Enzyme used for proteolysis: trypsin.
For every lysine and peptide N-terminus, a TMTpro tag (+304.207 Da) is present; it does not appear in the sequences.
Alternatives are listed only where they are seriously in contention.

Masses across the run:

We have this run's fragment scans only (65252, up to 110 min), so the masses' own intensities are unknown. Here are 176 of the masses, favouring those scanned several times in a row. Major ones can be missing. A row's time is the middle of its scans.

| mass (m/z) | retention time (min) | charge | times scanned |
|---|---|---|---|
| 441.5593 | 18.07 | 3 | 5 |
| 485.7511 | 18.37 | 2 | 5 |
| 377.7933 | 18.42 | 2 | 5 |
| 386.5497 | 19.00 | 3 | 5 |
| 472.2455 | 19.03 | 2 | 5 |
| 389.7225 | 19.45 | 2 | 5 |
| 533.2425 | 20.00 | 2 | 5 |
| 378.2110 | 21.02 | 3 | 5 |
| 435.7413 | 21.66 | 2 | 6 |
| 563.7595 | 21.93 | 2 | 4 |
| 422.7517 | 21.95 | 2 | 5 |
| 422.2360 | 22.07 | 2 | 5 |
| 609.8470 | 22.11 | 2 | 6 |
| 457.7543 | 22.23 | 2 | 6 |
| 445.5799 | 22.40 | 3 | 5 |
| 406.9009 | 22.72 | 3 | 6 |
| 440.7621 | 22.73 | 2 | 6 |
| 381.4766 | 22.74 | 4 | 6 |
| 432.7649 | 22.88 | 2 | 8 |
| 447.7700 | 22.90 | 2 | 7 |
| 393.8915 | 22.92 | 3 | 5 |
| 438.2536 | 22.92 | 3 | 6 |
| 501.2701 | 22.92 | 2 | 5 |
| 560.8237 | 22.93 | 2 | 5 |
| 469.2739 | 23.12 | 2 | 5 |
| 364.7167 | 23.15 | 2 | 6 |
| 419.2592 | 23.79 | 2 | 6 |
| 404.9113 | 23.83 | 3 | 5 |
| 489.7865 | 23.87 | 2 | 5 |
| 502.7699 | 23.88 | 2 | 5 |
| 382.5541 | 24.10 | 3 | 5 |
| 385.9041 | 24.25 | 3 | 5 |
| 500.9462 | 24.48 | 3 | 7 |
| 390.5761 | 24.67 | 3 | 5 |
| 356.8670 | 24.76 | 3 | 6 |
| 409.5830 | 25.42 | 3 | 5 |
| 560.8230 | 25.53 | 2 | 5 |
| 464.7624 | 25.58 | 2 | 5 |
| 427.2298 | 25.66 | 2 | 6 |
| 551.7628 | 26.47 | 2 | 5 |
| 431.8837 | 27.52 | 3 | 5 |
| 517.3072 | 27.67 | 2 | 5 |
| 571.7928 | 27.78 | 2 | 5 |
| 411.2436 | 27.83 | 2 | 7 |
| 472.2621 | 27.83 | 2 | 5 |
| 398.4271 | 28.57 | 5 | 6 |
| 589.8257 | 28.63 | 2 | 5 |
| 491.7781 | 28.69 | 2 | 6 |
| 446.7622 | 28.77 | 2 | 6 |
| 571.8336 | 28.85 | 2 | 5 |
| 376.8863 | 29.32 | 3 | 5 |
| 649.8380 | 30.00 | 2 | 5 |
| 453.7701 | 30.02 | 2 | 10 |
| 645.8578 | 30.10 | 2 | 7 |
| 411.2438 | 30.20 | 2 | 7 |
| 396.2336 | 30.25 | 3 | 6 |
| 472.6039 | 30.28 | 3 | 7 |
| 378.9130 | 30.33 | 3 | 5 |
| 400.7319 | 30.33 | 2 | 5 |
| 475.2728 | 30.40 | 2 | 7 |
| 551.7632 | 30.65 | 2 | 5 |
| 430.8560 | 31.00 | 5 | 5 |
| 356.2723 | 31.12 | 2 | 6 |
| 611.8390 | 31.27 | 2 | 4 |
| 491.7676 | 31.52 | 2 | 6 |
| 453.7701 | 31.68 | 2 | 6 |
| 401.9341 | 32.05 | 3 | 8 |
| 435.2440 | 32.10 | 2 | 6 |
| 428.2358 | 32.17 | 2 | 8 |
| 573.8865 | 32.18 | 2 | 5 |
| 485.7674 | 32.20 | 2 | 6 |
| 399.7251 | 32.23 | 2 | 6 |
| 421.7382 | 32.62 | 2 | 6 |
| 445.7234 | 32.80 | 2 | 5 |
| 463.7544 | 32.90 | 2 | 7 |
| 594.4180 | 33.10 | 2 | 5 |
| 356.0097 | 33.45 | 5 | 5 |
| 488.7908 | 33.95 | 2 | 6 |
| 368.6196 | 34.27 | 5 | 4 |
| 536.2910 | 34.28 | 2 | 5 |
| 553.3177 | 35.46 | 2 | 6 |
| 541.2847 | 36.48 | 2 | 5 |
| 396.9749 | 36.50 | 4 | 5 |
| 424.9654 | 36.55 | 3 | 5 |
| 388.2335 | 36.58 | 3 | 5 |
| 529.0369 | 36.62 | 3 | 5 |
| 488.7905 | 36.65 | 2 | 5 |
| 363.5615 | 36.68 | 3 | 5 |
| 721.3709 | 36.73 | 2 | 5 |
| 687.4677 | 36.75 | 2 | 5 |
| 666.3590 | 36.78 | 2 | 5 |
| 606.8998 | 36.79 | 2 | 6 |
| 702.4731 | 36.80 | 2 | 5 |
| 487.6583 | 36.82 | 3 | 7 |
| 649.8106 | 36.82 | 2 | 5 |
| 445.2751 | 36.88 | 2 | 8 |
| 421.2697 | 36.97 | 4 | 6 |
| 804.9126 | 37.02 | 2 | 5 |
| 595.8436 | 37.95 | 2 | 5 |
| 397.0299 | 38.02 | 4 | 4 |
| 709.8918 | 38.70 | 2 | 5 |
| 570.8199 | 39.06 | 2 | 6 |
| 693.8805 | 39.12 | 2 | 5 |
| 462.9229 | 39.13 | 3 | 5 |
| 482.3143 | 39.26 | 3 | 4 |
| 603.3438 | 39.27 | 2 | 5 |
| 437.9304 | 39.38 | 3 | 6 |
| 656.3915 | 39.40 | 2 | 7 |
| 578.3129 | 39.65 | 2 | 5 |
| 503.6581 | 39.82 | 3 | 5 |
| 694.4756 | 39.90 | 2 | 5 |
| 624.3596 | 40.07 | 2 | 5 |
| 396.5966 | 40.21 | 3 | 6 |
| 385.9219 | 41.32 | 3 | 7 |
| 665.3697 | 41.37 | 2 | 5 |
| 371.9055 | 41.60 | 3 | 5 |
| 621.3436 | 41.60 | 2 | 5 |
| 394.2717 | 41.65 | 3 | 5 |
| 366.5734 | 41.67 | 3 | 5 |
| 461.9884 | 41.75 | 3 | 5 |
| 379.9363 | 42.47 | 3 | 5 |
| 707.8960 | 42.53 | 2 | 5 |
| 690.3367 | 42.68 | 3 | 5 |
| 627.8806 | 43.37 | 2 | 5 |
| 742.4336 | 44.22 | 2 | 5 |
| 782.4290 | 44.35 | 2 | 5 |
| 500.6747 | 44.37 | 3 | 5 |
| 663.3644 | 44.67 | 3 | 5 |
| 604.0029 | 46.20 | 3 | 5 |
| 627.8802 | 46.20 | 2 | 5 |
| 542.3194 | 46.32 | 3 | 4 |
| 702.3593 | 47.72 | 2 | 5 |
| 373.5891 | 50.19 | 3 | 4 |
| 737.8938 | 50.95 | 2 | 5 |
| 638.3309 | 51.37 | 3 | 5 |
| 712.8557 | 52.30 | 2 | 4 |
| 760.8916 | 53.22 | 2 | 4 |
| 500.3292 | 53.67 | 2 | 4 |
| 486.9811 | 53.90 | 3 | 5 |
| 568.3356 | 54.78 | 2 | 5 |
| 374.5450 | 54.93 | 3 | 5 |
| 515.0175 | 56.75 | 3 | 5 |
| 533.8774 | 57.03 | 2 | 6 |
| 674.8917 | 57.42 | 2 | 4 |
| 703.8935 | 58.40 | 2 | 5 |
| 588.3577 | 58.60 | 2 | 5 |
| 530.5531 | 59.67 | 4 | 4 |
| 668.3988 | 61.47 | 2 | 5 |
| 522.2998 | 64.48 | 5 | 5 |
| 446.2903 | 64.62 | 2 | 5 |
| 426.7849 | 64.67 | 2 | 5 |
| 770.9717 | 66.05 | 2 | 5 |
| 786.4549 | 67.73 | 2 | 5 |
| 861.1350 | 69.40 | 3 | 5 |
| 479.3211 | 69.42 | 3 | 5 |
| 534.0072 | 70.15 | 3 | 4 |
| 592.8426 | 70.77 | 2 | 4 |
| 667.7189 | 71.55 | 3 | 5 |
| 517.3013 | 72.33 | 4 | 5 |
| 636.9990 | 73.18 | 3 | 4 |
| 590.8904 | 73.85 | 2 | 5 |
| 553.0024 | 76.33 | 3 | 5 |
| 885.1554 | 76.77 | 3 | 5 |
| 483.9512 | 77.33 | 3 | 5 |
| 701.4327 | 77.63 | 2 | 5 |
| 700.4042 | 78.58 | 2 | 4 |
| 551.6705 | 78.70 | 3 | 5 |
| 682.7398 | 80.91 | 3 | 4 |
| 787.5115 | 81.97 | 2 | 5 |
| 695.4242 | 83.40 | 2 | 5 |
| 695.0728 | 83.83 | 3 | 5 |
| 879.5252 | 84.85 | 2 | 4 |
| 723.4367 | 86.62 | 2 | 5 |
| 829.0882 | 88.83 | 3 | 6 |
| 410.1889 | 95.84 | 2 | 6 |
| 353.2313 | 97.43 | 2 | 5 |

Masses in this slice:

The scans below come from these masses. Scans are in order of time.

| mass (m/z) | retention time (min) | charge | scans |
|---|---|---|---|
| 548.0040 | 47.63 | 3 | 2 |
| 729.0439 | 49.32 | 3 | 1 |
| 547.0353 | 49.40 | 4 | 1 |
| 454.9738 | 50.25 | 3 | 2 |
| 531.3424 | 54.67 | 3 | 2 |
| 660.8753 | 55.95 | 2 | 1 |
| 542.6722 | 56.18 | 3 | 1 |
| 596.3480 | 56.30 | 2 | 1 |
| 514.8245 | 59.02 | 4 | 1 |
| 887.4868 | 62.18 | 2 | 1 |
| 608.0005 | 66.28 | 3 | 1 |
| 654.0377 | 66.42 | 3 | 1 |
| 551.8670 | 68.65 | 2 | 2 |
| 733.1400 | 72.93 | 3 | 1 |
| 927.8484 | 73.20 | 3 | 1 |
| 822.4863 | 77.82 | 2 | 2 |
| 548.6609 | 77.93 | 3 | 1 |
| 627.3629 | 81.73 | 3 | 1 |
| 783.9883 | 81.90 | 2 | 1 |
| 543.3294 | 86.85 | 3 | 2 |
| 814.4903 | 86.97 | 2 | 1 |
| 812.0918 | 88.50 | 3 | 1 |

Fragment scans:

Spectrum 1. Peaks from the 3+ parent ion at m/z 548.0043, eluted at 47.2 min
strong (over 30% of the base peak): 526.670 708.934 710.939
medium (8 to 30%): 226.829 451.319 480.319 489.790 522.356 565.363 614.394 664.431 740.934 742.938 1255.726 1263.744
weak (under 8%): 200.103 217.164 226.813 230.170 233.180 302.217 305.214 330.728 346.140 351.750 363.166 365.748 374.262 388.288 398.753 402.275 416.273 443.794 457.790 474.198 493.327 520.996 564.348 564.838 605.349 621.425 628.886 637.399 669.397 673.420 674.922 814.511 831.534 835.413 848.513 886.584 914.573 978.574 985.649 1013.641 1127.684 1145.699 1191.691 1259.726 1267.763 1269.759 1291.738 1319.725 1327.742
Matched peaks: 451.32 (y_1 +K); 565.36 (y_2 +N); 664.43 (y_3 +V); 365.75 (b_4(2+)); 831.53 (b_5 +T); 416.27 (b_5(2+)); 978.57 (b_6 +M[Oxidation]); 489.79 (b_6(2+)); 1191.69 (b_8 +VN); 848.51 (y_5-CH4SO); 614.39 (b_3-NH3); 814.51 (b_5-NH3); 914.57 (b_6-CH4SO); 1013.64 (b_7-CH4SO); 1127.68 (b_8-CH4SO); 526.67 (precursor-CH4SO(3+)); 305.21 (cleaved tag)
Ranking: {"RGLVTM[Oxidation]VNK": "99%"}

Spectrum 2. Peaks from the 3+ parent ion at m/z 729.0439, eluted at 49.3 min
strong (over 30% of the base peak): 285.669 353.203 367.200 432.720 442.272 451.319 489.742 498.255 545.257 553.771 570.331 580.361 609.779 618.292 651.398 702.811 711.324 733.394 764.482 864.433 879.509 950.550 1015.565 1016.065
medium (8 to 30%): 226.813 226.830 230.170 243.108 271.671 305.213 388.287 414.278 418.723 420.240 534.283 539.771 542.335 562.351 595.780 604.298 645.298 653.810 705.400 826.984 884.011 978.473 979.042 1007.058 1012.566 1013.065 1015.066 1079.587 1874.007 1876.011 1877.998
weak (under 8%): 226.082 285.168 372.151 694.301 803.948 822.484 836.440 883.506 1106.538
Matched peaks: 451.32 (y_1 +K); 580.36 (y_2 +E); 651.40 (y_3 +A); 764.48 (y_4 +L); 879.51 (y_5 +D); 950.55 (y_6 +A); 1079.59 (y_7 +E); 442.27 (b_1 +H); 570.33 (b_2 +Q); 285.67 (b_2(2+)); 733.39 (b_3 +Y); 367.20 (b_3(2+)); 864.43 (b_4 +M); 432.72 (b_4(2+)); 978.47 (b_5 +N); 489.74 (b_5(2+)); 1106.54 (b_6 +Q); 553.77 (b_6(2+)); 618.29 (b_7(2+) +E); 653.81 (b_8(2+) +A); 711.32 (b_9(2+) +D); 562.35 (y_2-H2O); 545.26 (b_6-NH3(2+)); 609.78 (b_7-NH3(2+)); 645.30 (b_8-NH3(2+)); 702.81 (b_9-NH3(2+)); 414.28 (a_1); 542.34 (a_2); 705.40 (a_3); 836.44 (a_4); 243.11 (int. NQ); 372.15 (int. NQE); 305.21 (cleaved tag)
Ranking: {"HQYMNQEADLAEK": "99%"}

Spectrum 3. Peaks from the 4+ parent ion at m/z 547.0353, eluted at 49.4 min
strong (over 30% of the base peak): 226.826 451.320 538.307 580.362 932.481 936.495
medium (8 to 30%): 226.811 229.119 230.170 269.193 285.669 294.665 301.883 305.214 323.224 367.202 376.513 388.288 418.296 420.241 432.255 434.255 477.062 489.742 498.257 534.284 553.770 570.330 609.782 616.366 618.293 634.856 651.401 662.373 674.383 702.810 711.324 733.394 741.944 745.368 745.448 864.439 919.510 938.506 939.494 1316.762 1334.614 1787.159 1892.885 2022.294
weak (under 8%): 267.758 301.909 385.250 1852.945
The same neutral mass as scan 2, at another charge and at about the same time. The peaks in common include that scan's b_4, b_5(2+), b_6(2+), b_7(2+), b_9(2+), y_1, y_2 and y_3.
Matched peaks: 451.32 (y_1 +K); 580.36 (y_2 +E); 651.40 (y_3 +A); 570.33 (b_2 +HQ); 285.67 (b_2(2+)); 733.39 (b_3 +Y); 367.20 (b_3(2+)); 864.44 (b_4 +M); 489.74 (b_5(2+) +N); 553.77 (b_6(2+) +Q); 618.29 (b_7(2+) +E); 711.32 (b_9(2+) +AD); 609.78 (b_7-NH3(2+)); 702.81 (b_9-NH3(2+)); 305.21 (cleaved tag)
Ranking: {"HQYMNQEADLAEK": "99%"}

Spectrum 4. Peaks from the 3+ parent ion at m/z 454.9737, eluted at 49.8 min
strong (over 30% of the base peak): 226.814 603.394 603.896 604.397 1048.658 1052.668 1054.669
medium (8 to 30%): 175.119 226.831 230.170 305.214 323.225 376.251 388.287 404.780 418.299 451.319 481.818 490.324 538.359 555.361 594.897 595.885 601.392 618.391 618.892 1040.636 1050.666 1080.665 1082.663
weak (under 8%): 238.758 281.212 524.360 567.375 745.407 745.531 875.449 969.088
Matched peaks: 175.12 (y_1 +R); 555.36 (y_5); 376.25 (b_1 +A); 404.78 (b_2(2+) +K); 481.82 (b_4(2+) +PG); 538.36 (b_5(2+) +L); 594.90 (b_6(2+) +L); 305.21 (cleaved tag)
Ranking: {"AKPGLLR": "75%"}

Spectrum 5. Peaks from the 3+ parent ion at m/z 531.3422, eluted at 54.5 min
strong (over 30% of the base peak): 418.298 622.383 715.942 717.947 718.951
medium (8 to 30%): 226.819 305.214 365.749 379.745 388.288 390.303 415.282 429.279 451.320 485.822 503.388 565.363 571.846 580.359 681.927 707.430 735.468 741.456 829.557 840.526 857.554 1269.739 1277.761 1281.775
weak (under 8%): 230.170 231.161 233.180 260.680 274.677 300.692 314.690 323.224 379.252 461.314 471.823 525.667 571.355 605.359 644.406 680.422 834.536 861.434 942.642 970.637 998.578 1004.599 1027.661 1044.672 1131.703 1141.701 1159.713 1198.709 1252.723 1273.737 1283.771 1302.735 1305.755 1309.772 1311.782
Matched peaks: 451.32 (y_1 +K); 565.36 (y_2 +N); 622.38 (y_3 +G); 735.47 (y_4 +L); 834.54 (y_5 +V); 1044.67 (y_7 +PL); 1131.70 (y_8 +S); 461.31 (b_1 +R); 231.16 (b_1(2+)); 274.68 (b_2(2+) +S); 379.75 (b_4(2+) +PL); 857.55 (b_5 +V); 429.28 (b_5(2+)); 970.64 (b_6 +L); 485.82 (b_6(2+)); 1027.66 (b_7 +G); 1141.70 (b_8 +N); 571.36 (b_8(2+)); 605.36 (y_3-NH3); 314.69 (b_3-NH3(2+)); 741.46 (b_4-NH3); 840.53 (b_5-NH3); 829.56 (a_5); 942.64 (a_6); 525.67 (precursor-NH3(3+)); 305.21 (cleaved tag)
Ranking: {"RSPLVLGNK": "99%"}

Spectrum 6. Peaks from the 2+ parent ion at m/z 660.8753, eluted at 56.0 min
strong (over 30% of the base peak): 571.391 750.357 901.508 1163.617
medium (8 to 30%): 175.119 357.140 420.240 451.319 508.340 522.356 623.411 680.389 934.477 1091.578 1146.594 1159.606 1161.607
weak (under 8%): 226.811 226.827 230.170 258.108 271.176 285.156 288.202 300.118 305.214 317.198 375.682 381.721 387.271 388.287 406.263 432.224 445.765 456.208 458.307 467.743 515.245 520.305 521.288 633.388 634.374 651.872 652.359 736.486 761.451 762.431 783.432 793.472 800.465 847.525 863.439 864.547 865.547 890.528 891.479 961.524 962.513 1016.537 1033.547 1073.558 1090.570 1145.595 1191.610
Matched peaks: 175.12 (y_1 +R); 288.20 (y_2 +L); 387.27 (y_3 +V); 458.31 (y_4 +A); 571.39 (y_5 +I); 800.47 (y_7 +ND); 901.51 (y_8 +T); 420.24 (b_1 +D); 521.29 (b_2 +T); 750.36 (b_4 +ND); 863.44 (b_5 +I); 934.48 (b_6 +A); 1033.55 (b_7 +V); 271.18 (y_2-NH3); 783.43 (y_7-NH3); 651.87 (precursor-H2O(2+)); 652.36 (precursor-NH3(2+)); 305.21 (cleaved tag)
Ranking: {"DTNDIAVLR": "99%"}

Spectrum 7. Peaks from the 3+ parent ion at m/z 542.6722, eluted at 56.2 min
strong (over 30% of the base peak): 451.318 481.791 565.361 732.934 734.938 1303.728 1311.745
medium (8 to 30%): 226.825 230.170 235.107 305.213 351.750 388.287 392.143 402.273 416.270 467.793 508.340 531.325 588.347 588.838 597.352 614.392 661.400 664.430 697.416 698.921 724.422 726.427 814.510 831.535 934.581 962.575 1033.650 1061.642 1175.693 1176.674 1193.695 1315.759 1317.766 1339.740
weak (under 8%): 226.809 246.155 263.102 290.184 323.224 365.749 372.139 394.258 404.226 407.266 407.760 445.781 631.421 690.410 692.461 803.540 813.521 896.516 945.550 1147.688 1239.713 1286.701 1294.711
Against scan 1, the neutral mass is about 16.00 Da lighter. Shared peaks include scan 1's b_4(2+), b_5, b_5(2+), y_1, y_2 and y_3. Moved by the same mass, divided by the ion's charge: that scan's b_6 to 962.58, b_6(2+) to 481.79, b_8 to 1175.69.
Matched peaks: 451.32 (y_1 +K); 565.36 (y_2 +N); 664.43 (y_3 +V); 896.52 (y_5 +TM); 631.42 (b_3 +RGL); 365.75 (b_4(2+) +V); 831.54 (b_5 +T); 416.27 (b_5(2+)); 962.58 (b_6 +M); 481.79 (b_6(2+)); 1061.64 (b_7 +V); 531.33 (b_7(2+)); 1175.69 (b_8 +N); 588.35 (b_8(2+)); 1147.69 (y_8-H2O); 614.39 (b_3-NH3); 813.52 (b_5-H2O); 814.51 (b_5-NH3); 407.27 (b_5-H2O(2+)); 407.76 (b_5-NH3(2+)); 945.55 (b_6-NH3); 803.54 (a_5); 934.58 (a_6); 1033.65 (a_7); 305.21 (cleaved tag)
Ranking: {"RGLVTMVNK": "99%"}

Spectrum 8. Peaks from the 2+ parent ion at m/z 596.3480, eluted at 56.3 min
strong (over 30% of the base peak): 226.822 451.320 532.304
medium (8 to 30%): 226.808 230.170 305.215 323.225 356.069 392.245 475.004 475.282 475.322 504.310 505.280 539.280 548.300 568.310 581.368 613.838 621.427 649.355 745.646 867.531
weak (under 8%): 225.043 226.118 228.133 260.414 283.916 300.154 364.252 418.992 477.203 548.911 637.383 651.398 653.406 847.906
Matched peaks: no ion series assigned
Ranking: unidentified

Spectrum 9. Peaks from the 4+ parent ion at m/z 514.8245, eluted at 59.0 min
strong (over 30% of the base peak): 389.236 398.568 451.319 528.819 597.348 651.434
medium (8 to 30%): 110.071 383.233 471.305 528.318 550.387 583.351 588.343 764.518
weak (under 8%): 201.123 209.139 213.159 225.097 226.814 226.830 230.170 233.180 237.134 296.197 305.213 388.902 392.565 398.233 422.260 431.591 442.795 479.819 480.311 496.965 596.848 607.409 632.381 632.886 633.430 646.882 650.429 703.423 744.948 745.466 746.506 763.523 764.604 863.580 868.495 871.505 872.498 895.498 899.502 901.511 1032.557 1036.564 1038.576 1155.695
Matched peaks: 451.32 (y_1 +K); 550.39 (y_2 +V); 651.43 (y_3 +T); 764.52 (y_4 +L); 863.58 (y_5 +V); 442.80 (b_2(2+) +FK); 471.31 (b_3(2+) +G); 528.82 (b_4(2+) +N[Deamidated]); 597.35 (b_5(2+) +H); 398.57 (b_5(3+)); 646.88 (b_6(2+) +V); 431.59 (b_6(3+)); 703.42 (b_7(2+) +L); 633.43 (y_3-H2O); 746.51 (y_4-H2O); 588.34 (b_5-H2O(2+)); 744.95 (b_8-H2O(2+)); 201.12 (int. TV); 209.14 (int. HV-CO); 213.16 (int. VL); 237.13 (int. HV); 110.07 (immonium H); 305.21 (cleaved tag)
Ranking: {"FKGN[Deamidated]HVLTVK": "98%"}

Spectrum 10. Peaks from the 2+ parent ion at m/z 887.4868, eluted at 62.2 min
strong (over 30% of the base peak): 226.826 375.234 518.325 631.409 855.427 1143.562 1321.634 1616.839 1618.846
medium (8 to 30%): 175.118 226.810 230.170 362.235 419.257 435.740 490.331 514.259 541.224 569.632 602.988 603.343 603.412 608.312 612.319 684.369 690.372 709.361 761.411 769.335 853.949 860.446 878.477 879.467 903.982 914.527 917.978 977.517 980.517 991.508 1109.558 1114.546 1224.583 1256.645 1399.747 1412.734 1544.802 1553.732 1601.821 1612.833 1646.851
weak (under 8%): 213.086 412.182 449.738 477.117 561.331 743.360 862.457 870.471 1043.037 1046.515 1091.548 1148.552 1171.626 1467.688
Matched peaks: 175.12 (y_1 +R); 375.23 (y_3 +TV); 603.34 (y_5 +ID); 860.45 (y_7 +QE); 1046.52 (y_9 +GE); 1143.56 (y_10 +P); 1256.65 (y_11 +L); 1412.73 (y_13 +GV); 362.24 (b_1 +G); 419.26 (b_2 +G); 518.33 (b_3 +V); 631.41 (b_4 +L); 914.53 (b_7 +PGE); 1171.63 (b_9 +QE); 1399.75 (b_11 +ID); 490.33 (a_3); 603.41 (a_4); 878.48 (precursor-H2O(2+)); 412.18 (int. PGEQ); 541.22 (int. PGEQE)
Ranking: {"GGVLPGEQEIDTVR": "99%"}
Likely co-fragmented peptide: GAQEAHEAIRPAGNQFMDPDETGLTGTQFR, 4+, precursor 887.93. Ions: 561.33 (b_3); 608.31 (y_5); 690.37 (b_4); 709.36 (y_6); 761.41 (b_5); 879.47 (y_8); 980.52 (y_9); 1109.56 (y_10); 1224.58 (y_11); 1321.63 (y_12)

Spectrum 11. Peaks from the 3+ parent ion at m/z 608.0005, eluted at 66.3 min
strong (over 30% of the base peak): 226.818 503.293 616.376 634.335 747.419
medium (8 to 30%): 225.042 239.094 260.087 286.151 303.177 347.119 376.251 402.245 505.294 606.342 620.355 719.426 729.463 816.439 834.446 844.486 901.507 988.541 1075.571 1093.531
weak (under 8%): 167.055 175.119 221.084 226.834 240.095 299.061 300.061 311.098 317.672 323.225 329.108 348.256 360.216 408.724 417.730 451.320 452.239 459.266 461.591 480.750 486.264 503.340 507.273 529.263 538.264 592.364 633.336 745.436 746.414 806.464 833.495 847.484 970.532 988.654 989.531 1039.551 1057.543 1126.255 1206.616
Matched peaks: 175.12 (y_1 +R); 303.18 (y_3 +AG); 402.25 (y_4 +V); 503.29 (y_5 +T); 616.38 (y_6 +I); 729.46 (y_7 +L); 844.49 (y_8 +D); 901.51 (y_9 +G); 988.54 (y_10 +S); 1075.57 (y_11 +S); 376.25 (b_1 +A); 505.29 (b_2 +E); 634.34 (b_3 +E); 747.42 (b_4 +I); 834.45 (b_5 +S); 1093.53 (b_8 +SGD); 1206.62 (b_9 +L); 286.15 (y_3-NH3); 486.26 (y_5-NH3); 970.53 (y_10-H2O); 816.44 (b_5-H2O); 348.26 (a_1); 606.34 (a_3); 719.43 (a_4); 260.09 (int. SGD); 347.12 (int. SSGD)
Ranking: {"AEEISSGDLITVAGR": "99%"}

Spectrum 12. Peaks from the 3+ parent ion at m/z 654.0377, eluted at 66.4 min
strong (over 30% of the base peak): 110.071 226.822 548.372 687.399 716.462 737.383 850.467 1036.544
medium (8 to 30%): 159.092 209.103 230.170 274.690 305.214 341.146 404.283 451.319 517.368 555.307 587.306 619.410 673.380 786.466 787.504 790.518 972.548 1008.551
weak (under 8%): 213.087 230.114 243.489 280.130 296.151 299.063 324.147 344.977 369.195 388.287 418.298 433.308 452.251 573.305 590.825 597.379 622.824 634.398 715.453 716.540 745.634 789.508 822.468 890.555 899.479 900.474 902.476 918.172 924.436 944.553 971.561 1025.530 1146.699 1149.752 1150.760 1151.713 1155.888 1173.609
Matched peaks: 451.32 (y_1 +K); 548.37 (y_2 +P); 274.69 (y_2(2+)); 619.41 (y_3 +A); 716.46 (y_4 +P); 787.50 (y_5 +A); 452.25 (b_1 +M[Oxidation]); 737.38 (b_4 +VAD); 850.47 (b_5 +L); 1036.54 (b_6 +W); 1173.61 (b_7 +H); 587.31 (b_7(2+)); 622.82 (b_8(2+) +A); 433.31 (y_1-H2O); 673.38 (b_4-CH4SO); 786.47 (b_5-CH4SO); 972.55 (b_6-CH4SO); 822.47 (a_5); 1008.55 (a_6); 209.10 (int. HA); 296.15 (int. WH-CO); 324.15 (int. WH); 110.07 (immonium H); 159.09 (immonium W); 305.21 (cleaved tag)
Ranking: {"M[Oxidation]VADLWHAPAPK": "99%"}

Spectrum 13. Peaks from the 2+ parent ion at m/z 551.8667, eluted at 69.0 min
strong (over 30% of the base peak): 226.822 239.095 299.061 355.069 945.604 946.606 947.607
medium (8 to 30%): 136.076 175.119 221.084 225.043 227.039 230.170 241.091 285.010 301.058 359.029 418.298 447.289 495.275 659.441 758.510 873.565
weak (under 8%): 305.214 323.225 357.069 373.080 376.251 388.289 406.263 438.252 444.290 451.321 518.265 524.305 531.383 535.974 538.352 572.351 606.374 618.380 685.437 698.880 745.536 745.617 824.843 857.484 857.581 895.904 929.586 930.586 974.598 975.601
Matched peaks: 175.12 (y_1 +R); 444.29 (y_4 +VVA); 572.35 (y_5 +Q); 685.44 (y_6 +L); 418.30 (b_1 +L); 531.38 (b_2 +L); 659.44 (b_3 +Q); 758.51 (b_4 +V); 857.58 (b_5 +V); 305.21 (cleaved tag)
Ranking: {"LLQVVAR": "80%"}

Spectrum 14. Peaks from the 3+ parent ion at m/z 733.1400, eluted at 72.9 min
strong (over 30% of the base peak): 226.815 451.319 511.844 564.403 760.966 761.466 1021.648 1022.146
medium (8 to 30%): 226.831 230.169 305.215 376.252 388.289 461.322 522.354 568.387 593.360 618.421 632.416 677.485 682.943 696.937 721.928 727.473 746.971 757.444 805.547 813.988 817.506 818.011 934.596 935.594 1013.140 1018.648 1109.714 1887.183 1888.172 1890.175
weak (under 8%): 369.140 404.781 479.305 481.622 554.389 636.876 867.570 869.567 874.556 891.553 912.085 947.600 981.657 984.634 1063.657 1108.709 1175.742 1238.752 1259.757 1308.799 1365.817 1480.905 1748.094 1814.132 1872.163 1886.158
Matched peaks: 451.32 (y_1 +K); 564.40 (y_2 +L); 677.49 (y_3 +L); 805.55 (y_4 +Q); 376.25 (b_1 +A); 404.78 (b_2(2+) +K); 461.32 (b_3(2+) +L); 511.84 (b_4(2+) +T); 568.39 (b_5(2+) +L); 632.42 (b_6(2+) +Q); 696.94 (b_7(2+) +E); 760.97 (b_8(2+) +Q); 817.51 (b_9(2+) +L); 1259.76 (y_8-NH3); 305.22 (cleaved tag); 761.47 (b_8(2+)+i); 818.01 (b_9(2+)+i)
Ranking: {"AKLTLQEQLLK": "99%"}

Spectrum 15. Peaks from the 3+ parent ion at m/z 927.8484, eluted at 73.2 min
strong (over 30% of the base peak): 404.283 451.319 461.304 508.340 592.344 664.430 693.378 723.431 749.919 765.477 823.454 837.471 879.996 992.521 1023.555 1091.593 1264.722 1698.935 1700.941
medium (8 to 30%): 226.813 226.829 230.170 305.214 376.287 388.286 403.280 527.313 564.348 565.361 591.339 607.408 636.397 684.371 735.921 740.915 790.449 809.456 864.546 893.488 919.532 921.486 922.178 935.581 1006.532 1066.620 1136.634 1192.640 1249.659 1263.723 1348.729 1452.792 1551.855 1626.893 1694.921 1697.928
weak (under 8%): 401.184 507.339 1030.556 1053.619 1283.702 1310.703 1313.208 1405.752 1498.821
Matched peaks: 451.32 (y_1 +K); 565.36 (y_2 +N); 636.40 (y_3 +A); 723.43 (y_4 +S); 837.47 (y_5 +N); 1023.56 (y_6 +W); 1136.63 (y_7 +L); 1283.70 (y_8 +F); 1053.62 (b_4); 527.31 (b_4(2+)); 693.38 (b_8(2+)); 1498.82 (b_9 +I); 749.92 (b_9(2+)); 823.45 (b_10(2+) +F); 880.00 (b_11(2+) +L); 1006.53 (y_6-NH3); 684.37 (b_8-H2O(2+)); 740.92 (b_9-H2O(2+)); 922.18 (precursor-NH3(3+)); 305.21 (cleaved tag)
Ranking: {"SNKDGSSTIFLWNSANK": "99%"}
Likely co-fragmented peptide: VGMPTMAVTGVGK, 2+, precursor 928.53. Ions: 461.30 (b_2); 508.34 (y_2); 592.34 (b_3); 607.41 (y_3); 664.43 (y_4); 765.48 (y_5); 790.45 (b_5); 864.55 (y_6); 921.49 (b_6); 935.58 (y_7); 992.52 (b_7); 1066.62 (y_8); 1091.59 (b_8); 1192.64 (b_9); 1249.66 (b_10); 1264.72 (y_10); 1348.73 (b_11); 1405.75 (b_12); 1452.79 (y_12)

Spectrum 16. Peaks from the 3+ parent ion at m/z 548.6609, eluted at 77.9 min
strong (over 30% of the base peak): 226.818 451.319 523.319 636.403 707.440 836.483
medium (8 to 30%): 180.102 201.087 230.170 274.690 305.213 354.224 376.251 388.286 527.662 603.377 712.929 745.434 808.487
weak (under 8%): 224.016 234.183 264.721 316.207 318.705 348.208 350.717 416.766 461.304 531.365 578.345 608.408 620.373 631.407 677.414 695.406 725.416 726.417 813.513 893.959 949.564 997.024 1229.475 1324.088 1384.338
Matched peaks: 451.32 (y_1 +K); 274.69 (y_2(2+) +P); 695.41 (y_3 +M[Oxidation]); 348.21 (y_3(2+)); 808.49 (y_4 +L); 376.25 (b_1 +A); 523.32 (b_2 +F); 636.40 (b_3 +I); 707.44 (b_4 +A); 836.48 (b_5 +E); 949.56 (b_6 +L); 631.41 (y_3-CH4SO); 316.21 (y_3-CH4SO(2+)); 608.41 (a_3); 201.09 (int. AE); 305.21 (cleaved tag)
Ranking: {"AFIAELM[Oxidation]PK": "99%"}

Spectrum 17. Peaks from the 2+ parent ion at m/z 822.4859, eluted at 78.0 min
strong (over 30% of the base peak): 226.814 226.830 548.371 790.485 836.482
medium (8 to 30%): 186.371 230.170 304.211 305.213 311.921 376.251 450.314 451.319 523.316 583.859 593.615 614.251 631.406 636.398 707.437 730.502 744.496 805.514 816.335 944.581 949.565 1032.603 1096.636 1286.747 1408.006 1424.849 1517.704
Same neutral mass as scan 16, at another charge and at about the same time. The peaks in common include scan 16's b_1, b_2, b_3, b_4, b_5, b_6 and y_1.
Matched peaks: 451.32 (y_1 +K); 548.37 (y_2 +P); 376.25 (b_1 +A); 523.32 (b_2 +F); 636.40 (b_3 +I); 707.44 (b_4 +A); 836.48 (b_5 +E); 949.57 (b_6 +L); 631.41 (y_3-CH4SO); 744.50 (y_4-CH4SO); 790.49 (y_4-H2O); 1032.60 (b_7-CH4SO); 305.21 (cleaved tag)
Ranking: {"AFIAELM[Oxidation]PK": "99%"}

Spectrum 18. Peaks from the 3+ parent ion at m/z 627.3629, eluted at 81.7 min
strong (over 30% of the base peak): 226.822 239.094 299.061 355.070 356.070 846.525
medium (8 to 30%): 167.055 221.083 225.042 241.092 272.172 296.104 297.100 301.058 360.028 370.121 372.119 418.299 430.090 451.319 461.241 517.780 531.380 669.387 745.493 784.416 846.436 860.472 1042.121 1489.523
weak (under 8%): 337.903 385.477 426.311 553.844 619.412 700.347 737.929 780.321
Matched peaks: 451.32 (y_1 +K); 669.39 (y_2 +W[Dioxidation]); 784.42 (y_3 +D); 461.24 (y_4(2+) +H); 517.78 (y_5(2+) +I); 418.30 (b_1 +I); 531.38 (b_2 +I); 846.53 (b_5 +SLD)
Ranking: {"IISLDIHDW[Dioxidation]K": "90%"}

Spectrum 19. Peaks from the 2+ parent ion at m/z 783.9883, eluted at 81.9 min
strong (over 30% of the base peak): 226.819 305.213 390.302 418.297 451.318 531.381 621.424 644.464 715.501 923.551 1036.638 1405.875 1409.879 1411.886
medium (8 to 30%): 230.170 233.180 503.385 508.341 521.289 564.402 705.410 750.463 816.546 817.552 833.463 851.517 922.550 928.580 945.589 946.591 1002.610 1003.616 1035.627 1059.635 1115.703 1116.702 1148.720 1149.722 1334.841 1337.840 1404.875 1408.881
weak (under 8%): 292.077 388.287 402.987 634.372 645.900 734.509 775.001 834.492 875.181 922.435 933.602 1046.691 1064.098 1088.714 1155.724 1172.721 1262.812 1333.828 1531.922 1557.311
Matched peaks: 451.32 (y_1 +K); 508.34 (y_2 +G); 621.42 (y_3 +L); 734.51 (y_4 +L); 933.60 (y_6 +AQ); 1046.69 (y_7 +I); 521.29 (b_2 +TD); 634.37 (b_3 +I); 705.41 (b_4 +A); 833.46 (b_5 +Q); 1059.64 (b_7 +LL); 305.21 (cleaved tag)
Ranking: {"TDIAQLLGK": "99%"}

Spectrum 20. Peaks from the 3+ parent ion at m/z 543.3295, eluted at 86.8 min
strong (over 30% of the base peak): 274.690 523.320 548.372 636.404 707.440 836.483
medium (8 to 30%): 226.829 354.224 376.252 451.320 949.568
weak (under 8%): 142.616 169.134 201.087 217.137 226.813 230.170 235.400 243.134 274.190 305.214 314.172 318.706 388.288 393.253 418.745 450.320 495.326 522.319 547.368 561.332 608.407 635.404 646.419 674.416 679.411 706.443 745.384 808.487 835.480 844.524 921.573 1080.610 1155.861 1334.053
Compared with scan 17, the neutral mass is about 15.99 Da lighter. Shared peaks include that scan's b_1, b_2, b_3, b_4, b_5, b_6, y_1 and y_2.
Matched peaks: 451.32 (y_1 +K); 548.37 (y_2 +P); 274.69 (y_2(2+)); 679.41 (y_3 +M); 376.25 (b_1 +A); 523.32 (b_2 +F); 636.40 (b_3 +I); 707.44 (b_4 +A); 836.48 (b_5 +E); 949.57 (b_6 +L); 1080.61 (b_7 +M); 495.33 (a_2); 608.41 (a_3); 808.49 (a_5); 921.57 (a_6); 201.09 (int. AE); 243.13 (int. EL); 314.17 (int. IAE); 305.21 (cleaved tag)
Ranking: {"AFIAELMPK": "99%"}

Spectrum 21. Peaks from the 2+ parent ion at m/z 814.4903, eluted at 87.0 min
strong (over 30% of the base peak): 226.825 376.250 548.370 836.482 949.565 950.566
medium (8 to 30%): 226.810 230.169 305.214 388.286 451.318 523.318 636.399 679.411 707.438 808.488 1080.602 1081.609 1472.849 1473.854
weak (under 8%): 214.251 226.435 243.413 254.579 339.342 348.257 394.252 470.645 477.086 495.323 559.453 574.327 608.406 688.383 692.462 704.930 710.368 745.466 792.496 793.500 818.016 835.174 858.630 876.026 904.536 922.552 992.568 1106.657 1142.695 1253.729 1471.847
Same neutral mass as scan 20, in a different charge state and at about the same time. The peaks in common include scan 20's b_3, b_4, b_5, b_6, b_7, y_1, y_2 and y_3.
Matched peaks: 451.32 (y_1 +K); 548.37 (y_2 +P); 679.41 (y_3 +M); 792.50 (y_4 +L); 992.57 (y_6 +AE); 376.25 (b_1 +A); 523.32 (b_2 +F); 636.40 (b_3 +I); 707.44 (b_4 +A); 836.48 (b_5 +E); 949.57 (b_6 +L); 1080.60 (b_7 +M); 348.26 (a_1); 495.32 (a_2); 608.41 (a_3); 808.49 (a_5); 305.21 (cleaved tag); 950.57 (b_6+i)
Ranking: {"AFIAELMPK": "99%"}

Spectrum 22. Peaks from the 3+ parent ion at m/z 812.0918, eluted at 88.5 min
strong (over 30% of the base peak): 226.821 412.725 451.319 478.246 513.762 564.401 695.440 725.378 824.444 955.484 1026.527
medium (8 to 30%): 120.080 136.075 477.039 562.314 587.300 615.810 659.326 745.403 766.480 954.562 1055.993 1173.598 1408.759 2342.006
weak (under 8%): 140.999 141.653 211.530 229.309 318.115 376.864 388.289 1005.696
Matched peaks: 451.32 (y_1 +K); 564.40 (y_2 +L); 695.44 (y_3 +M); 766.48 (y_4 +A); 954.56 (y_6 +ST); 1408.76 (y_10); 562.31 (b_3 +ADA); 725.38 (b_4 +Y); 824.44 (b_5 +V); 955.48 (b_6 +M); 1026.53 (b_7 +A); 1173.60 (b_8 +F); 120.08 (immonium F); 136.08 (immonium Y)
Ranking: {"ADAYVMAFGSYSTAMLK": "99%"}

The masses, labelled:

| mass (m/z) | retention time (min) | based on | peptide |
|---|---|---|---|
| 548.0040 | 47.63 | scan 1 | RGLVTM[Oxidation]VNK |
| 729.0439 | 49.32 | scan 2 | HQYMNQEADLAEK |
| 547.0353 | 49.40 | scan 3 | HQYMNQEADLAEK |
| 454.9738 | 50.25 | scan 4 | AKPGLLR (uncertain) |
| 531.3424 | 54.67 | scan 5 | RSPLVLGNK |
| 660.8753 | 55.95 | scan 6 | DTNDIAVLR |
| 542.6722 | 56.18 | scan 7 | RGLVTMVNK |
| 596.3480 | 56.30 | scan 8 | unknown |
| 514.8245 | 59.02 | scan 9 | FKGN[Deamidated]HVLTVK |
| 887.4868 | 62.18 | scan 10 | GGVLPGEQEIDTVR |
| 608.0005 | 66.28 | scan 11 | AEEISSGDLITVAGR |
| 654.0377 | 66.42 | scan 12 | M[Oxidation]VADLWHAPAPK |
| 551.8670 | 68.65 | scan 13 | LLQVVAR (uncertain) |
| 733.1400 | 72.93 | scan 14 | AKLTLQEQLLK |
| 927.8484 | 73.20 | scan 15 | SNKDGSSTIFLWNSANK |
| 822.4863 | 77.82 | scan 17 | AFIAELM[Oxidation]PK |
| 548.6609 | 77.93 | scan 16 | AFIAELM[Oxidation]PK |
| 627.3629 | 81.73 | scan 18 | IISLDIHDW[Dioxidation]K |
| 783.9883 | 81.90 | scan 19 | TDIAQLLGK |
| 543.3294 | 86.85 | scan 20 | AFIAELMPK |
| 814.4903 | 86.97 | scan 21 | AFIAELMPK |
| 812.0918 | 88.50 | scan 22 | ADAYVMAFGSYSTAMLK |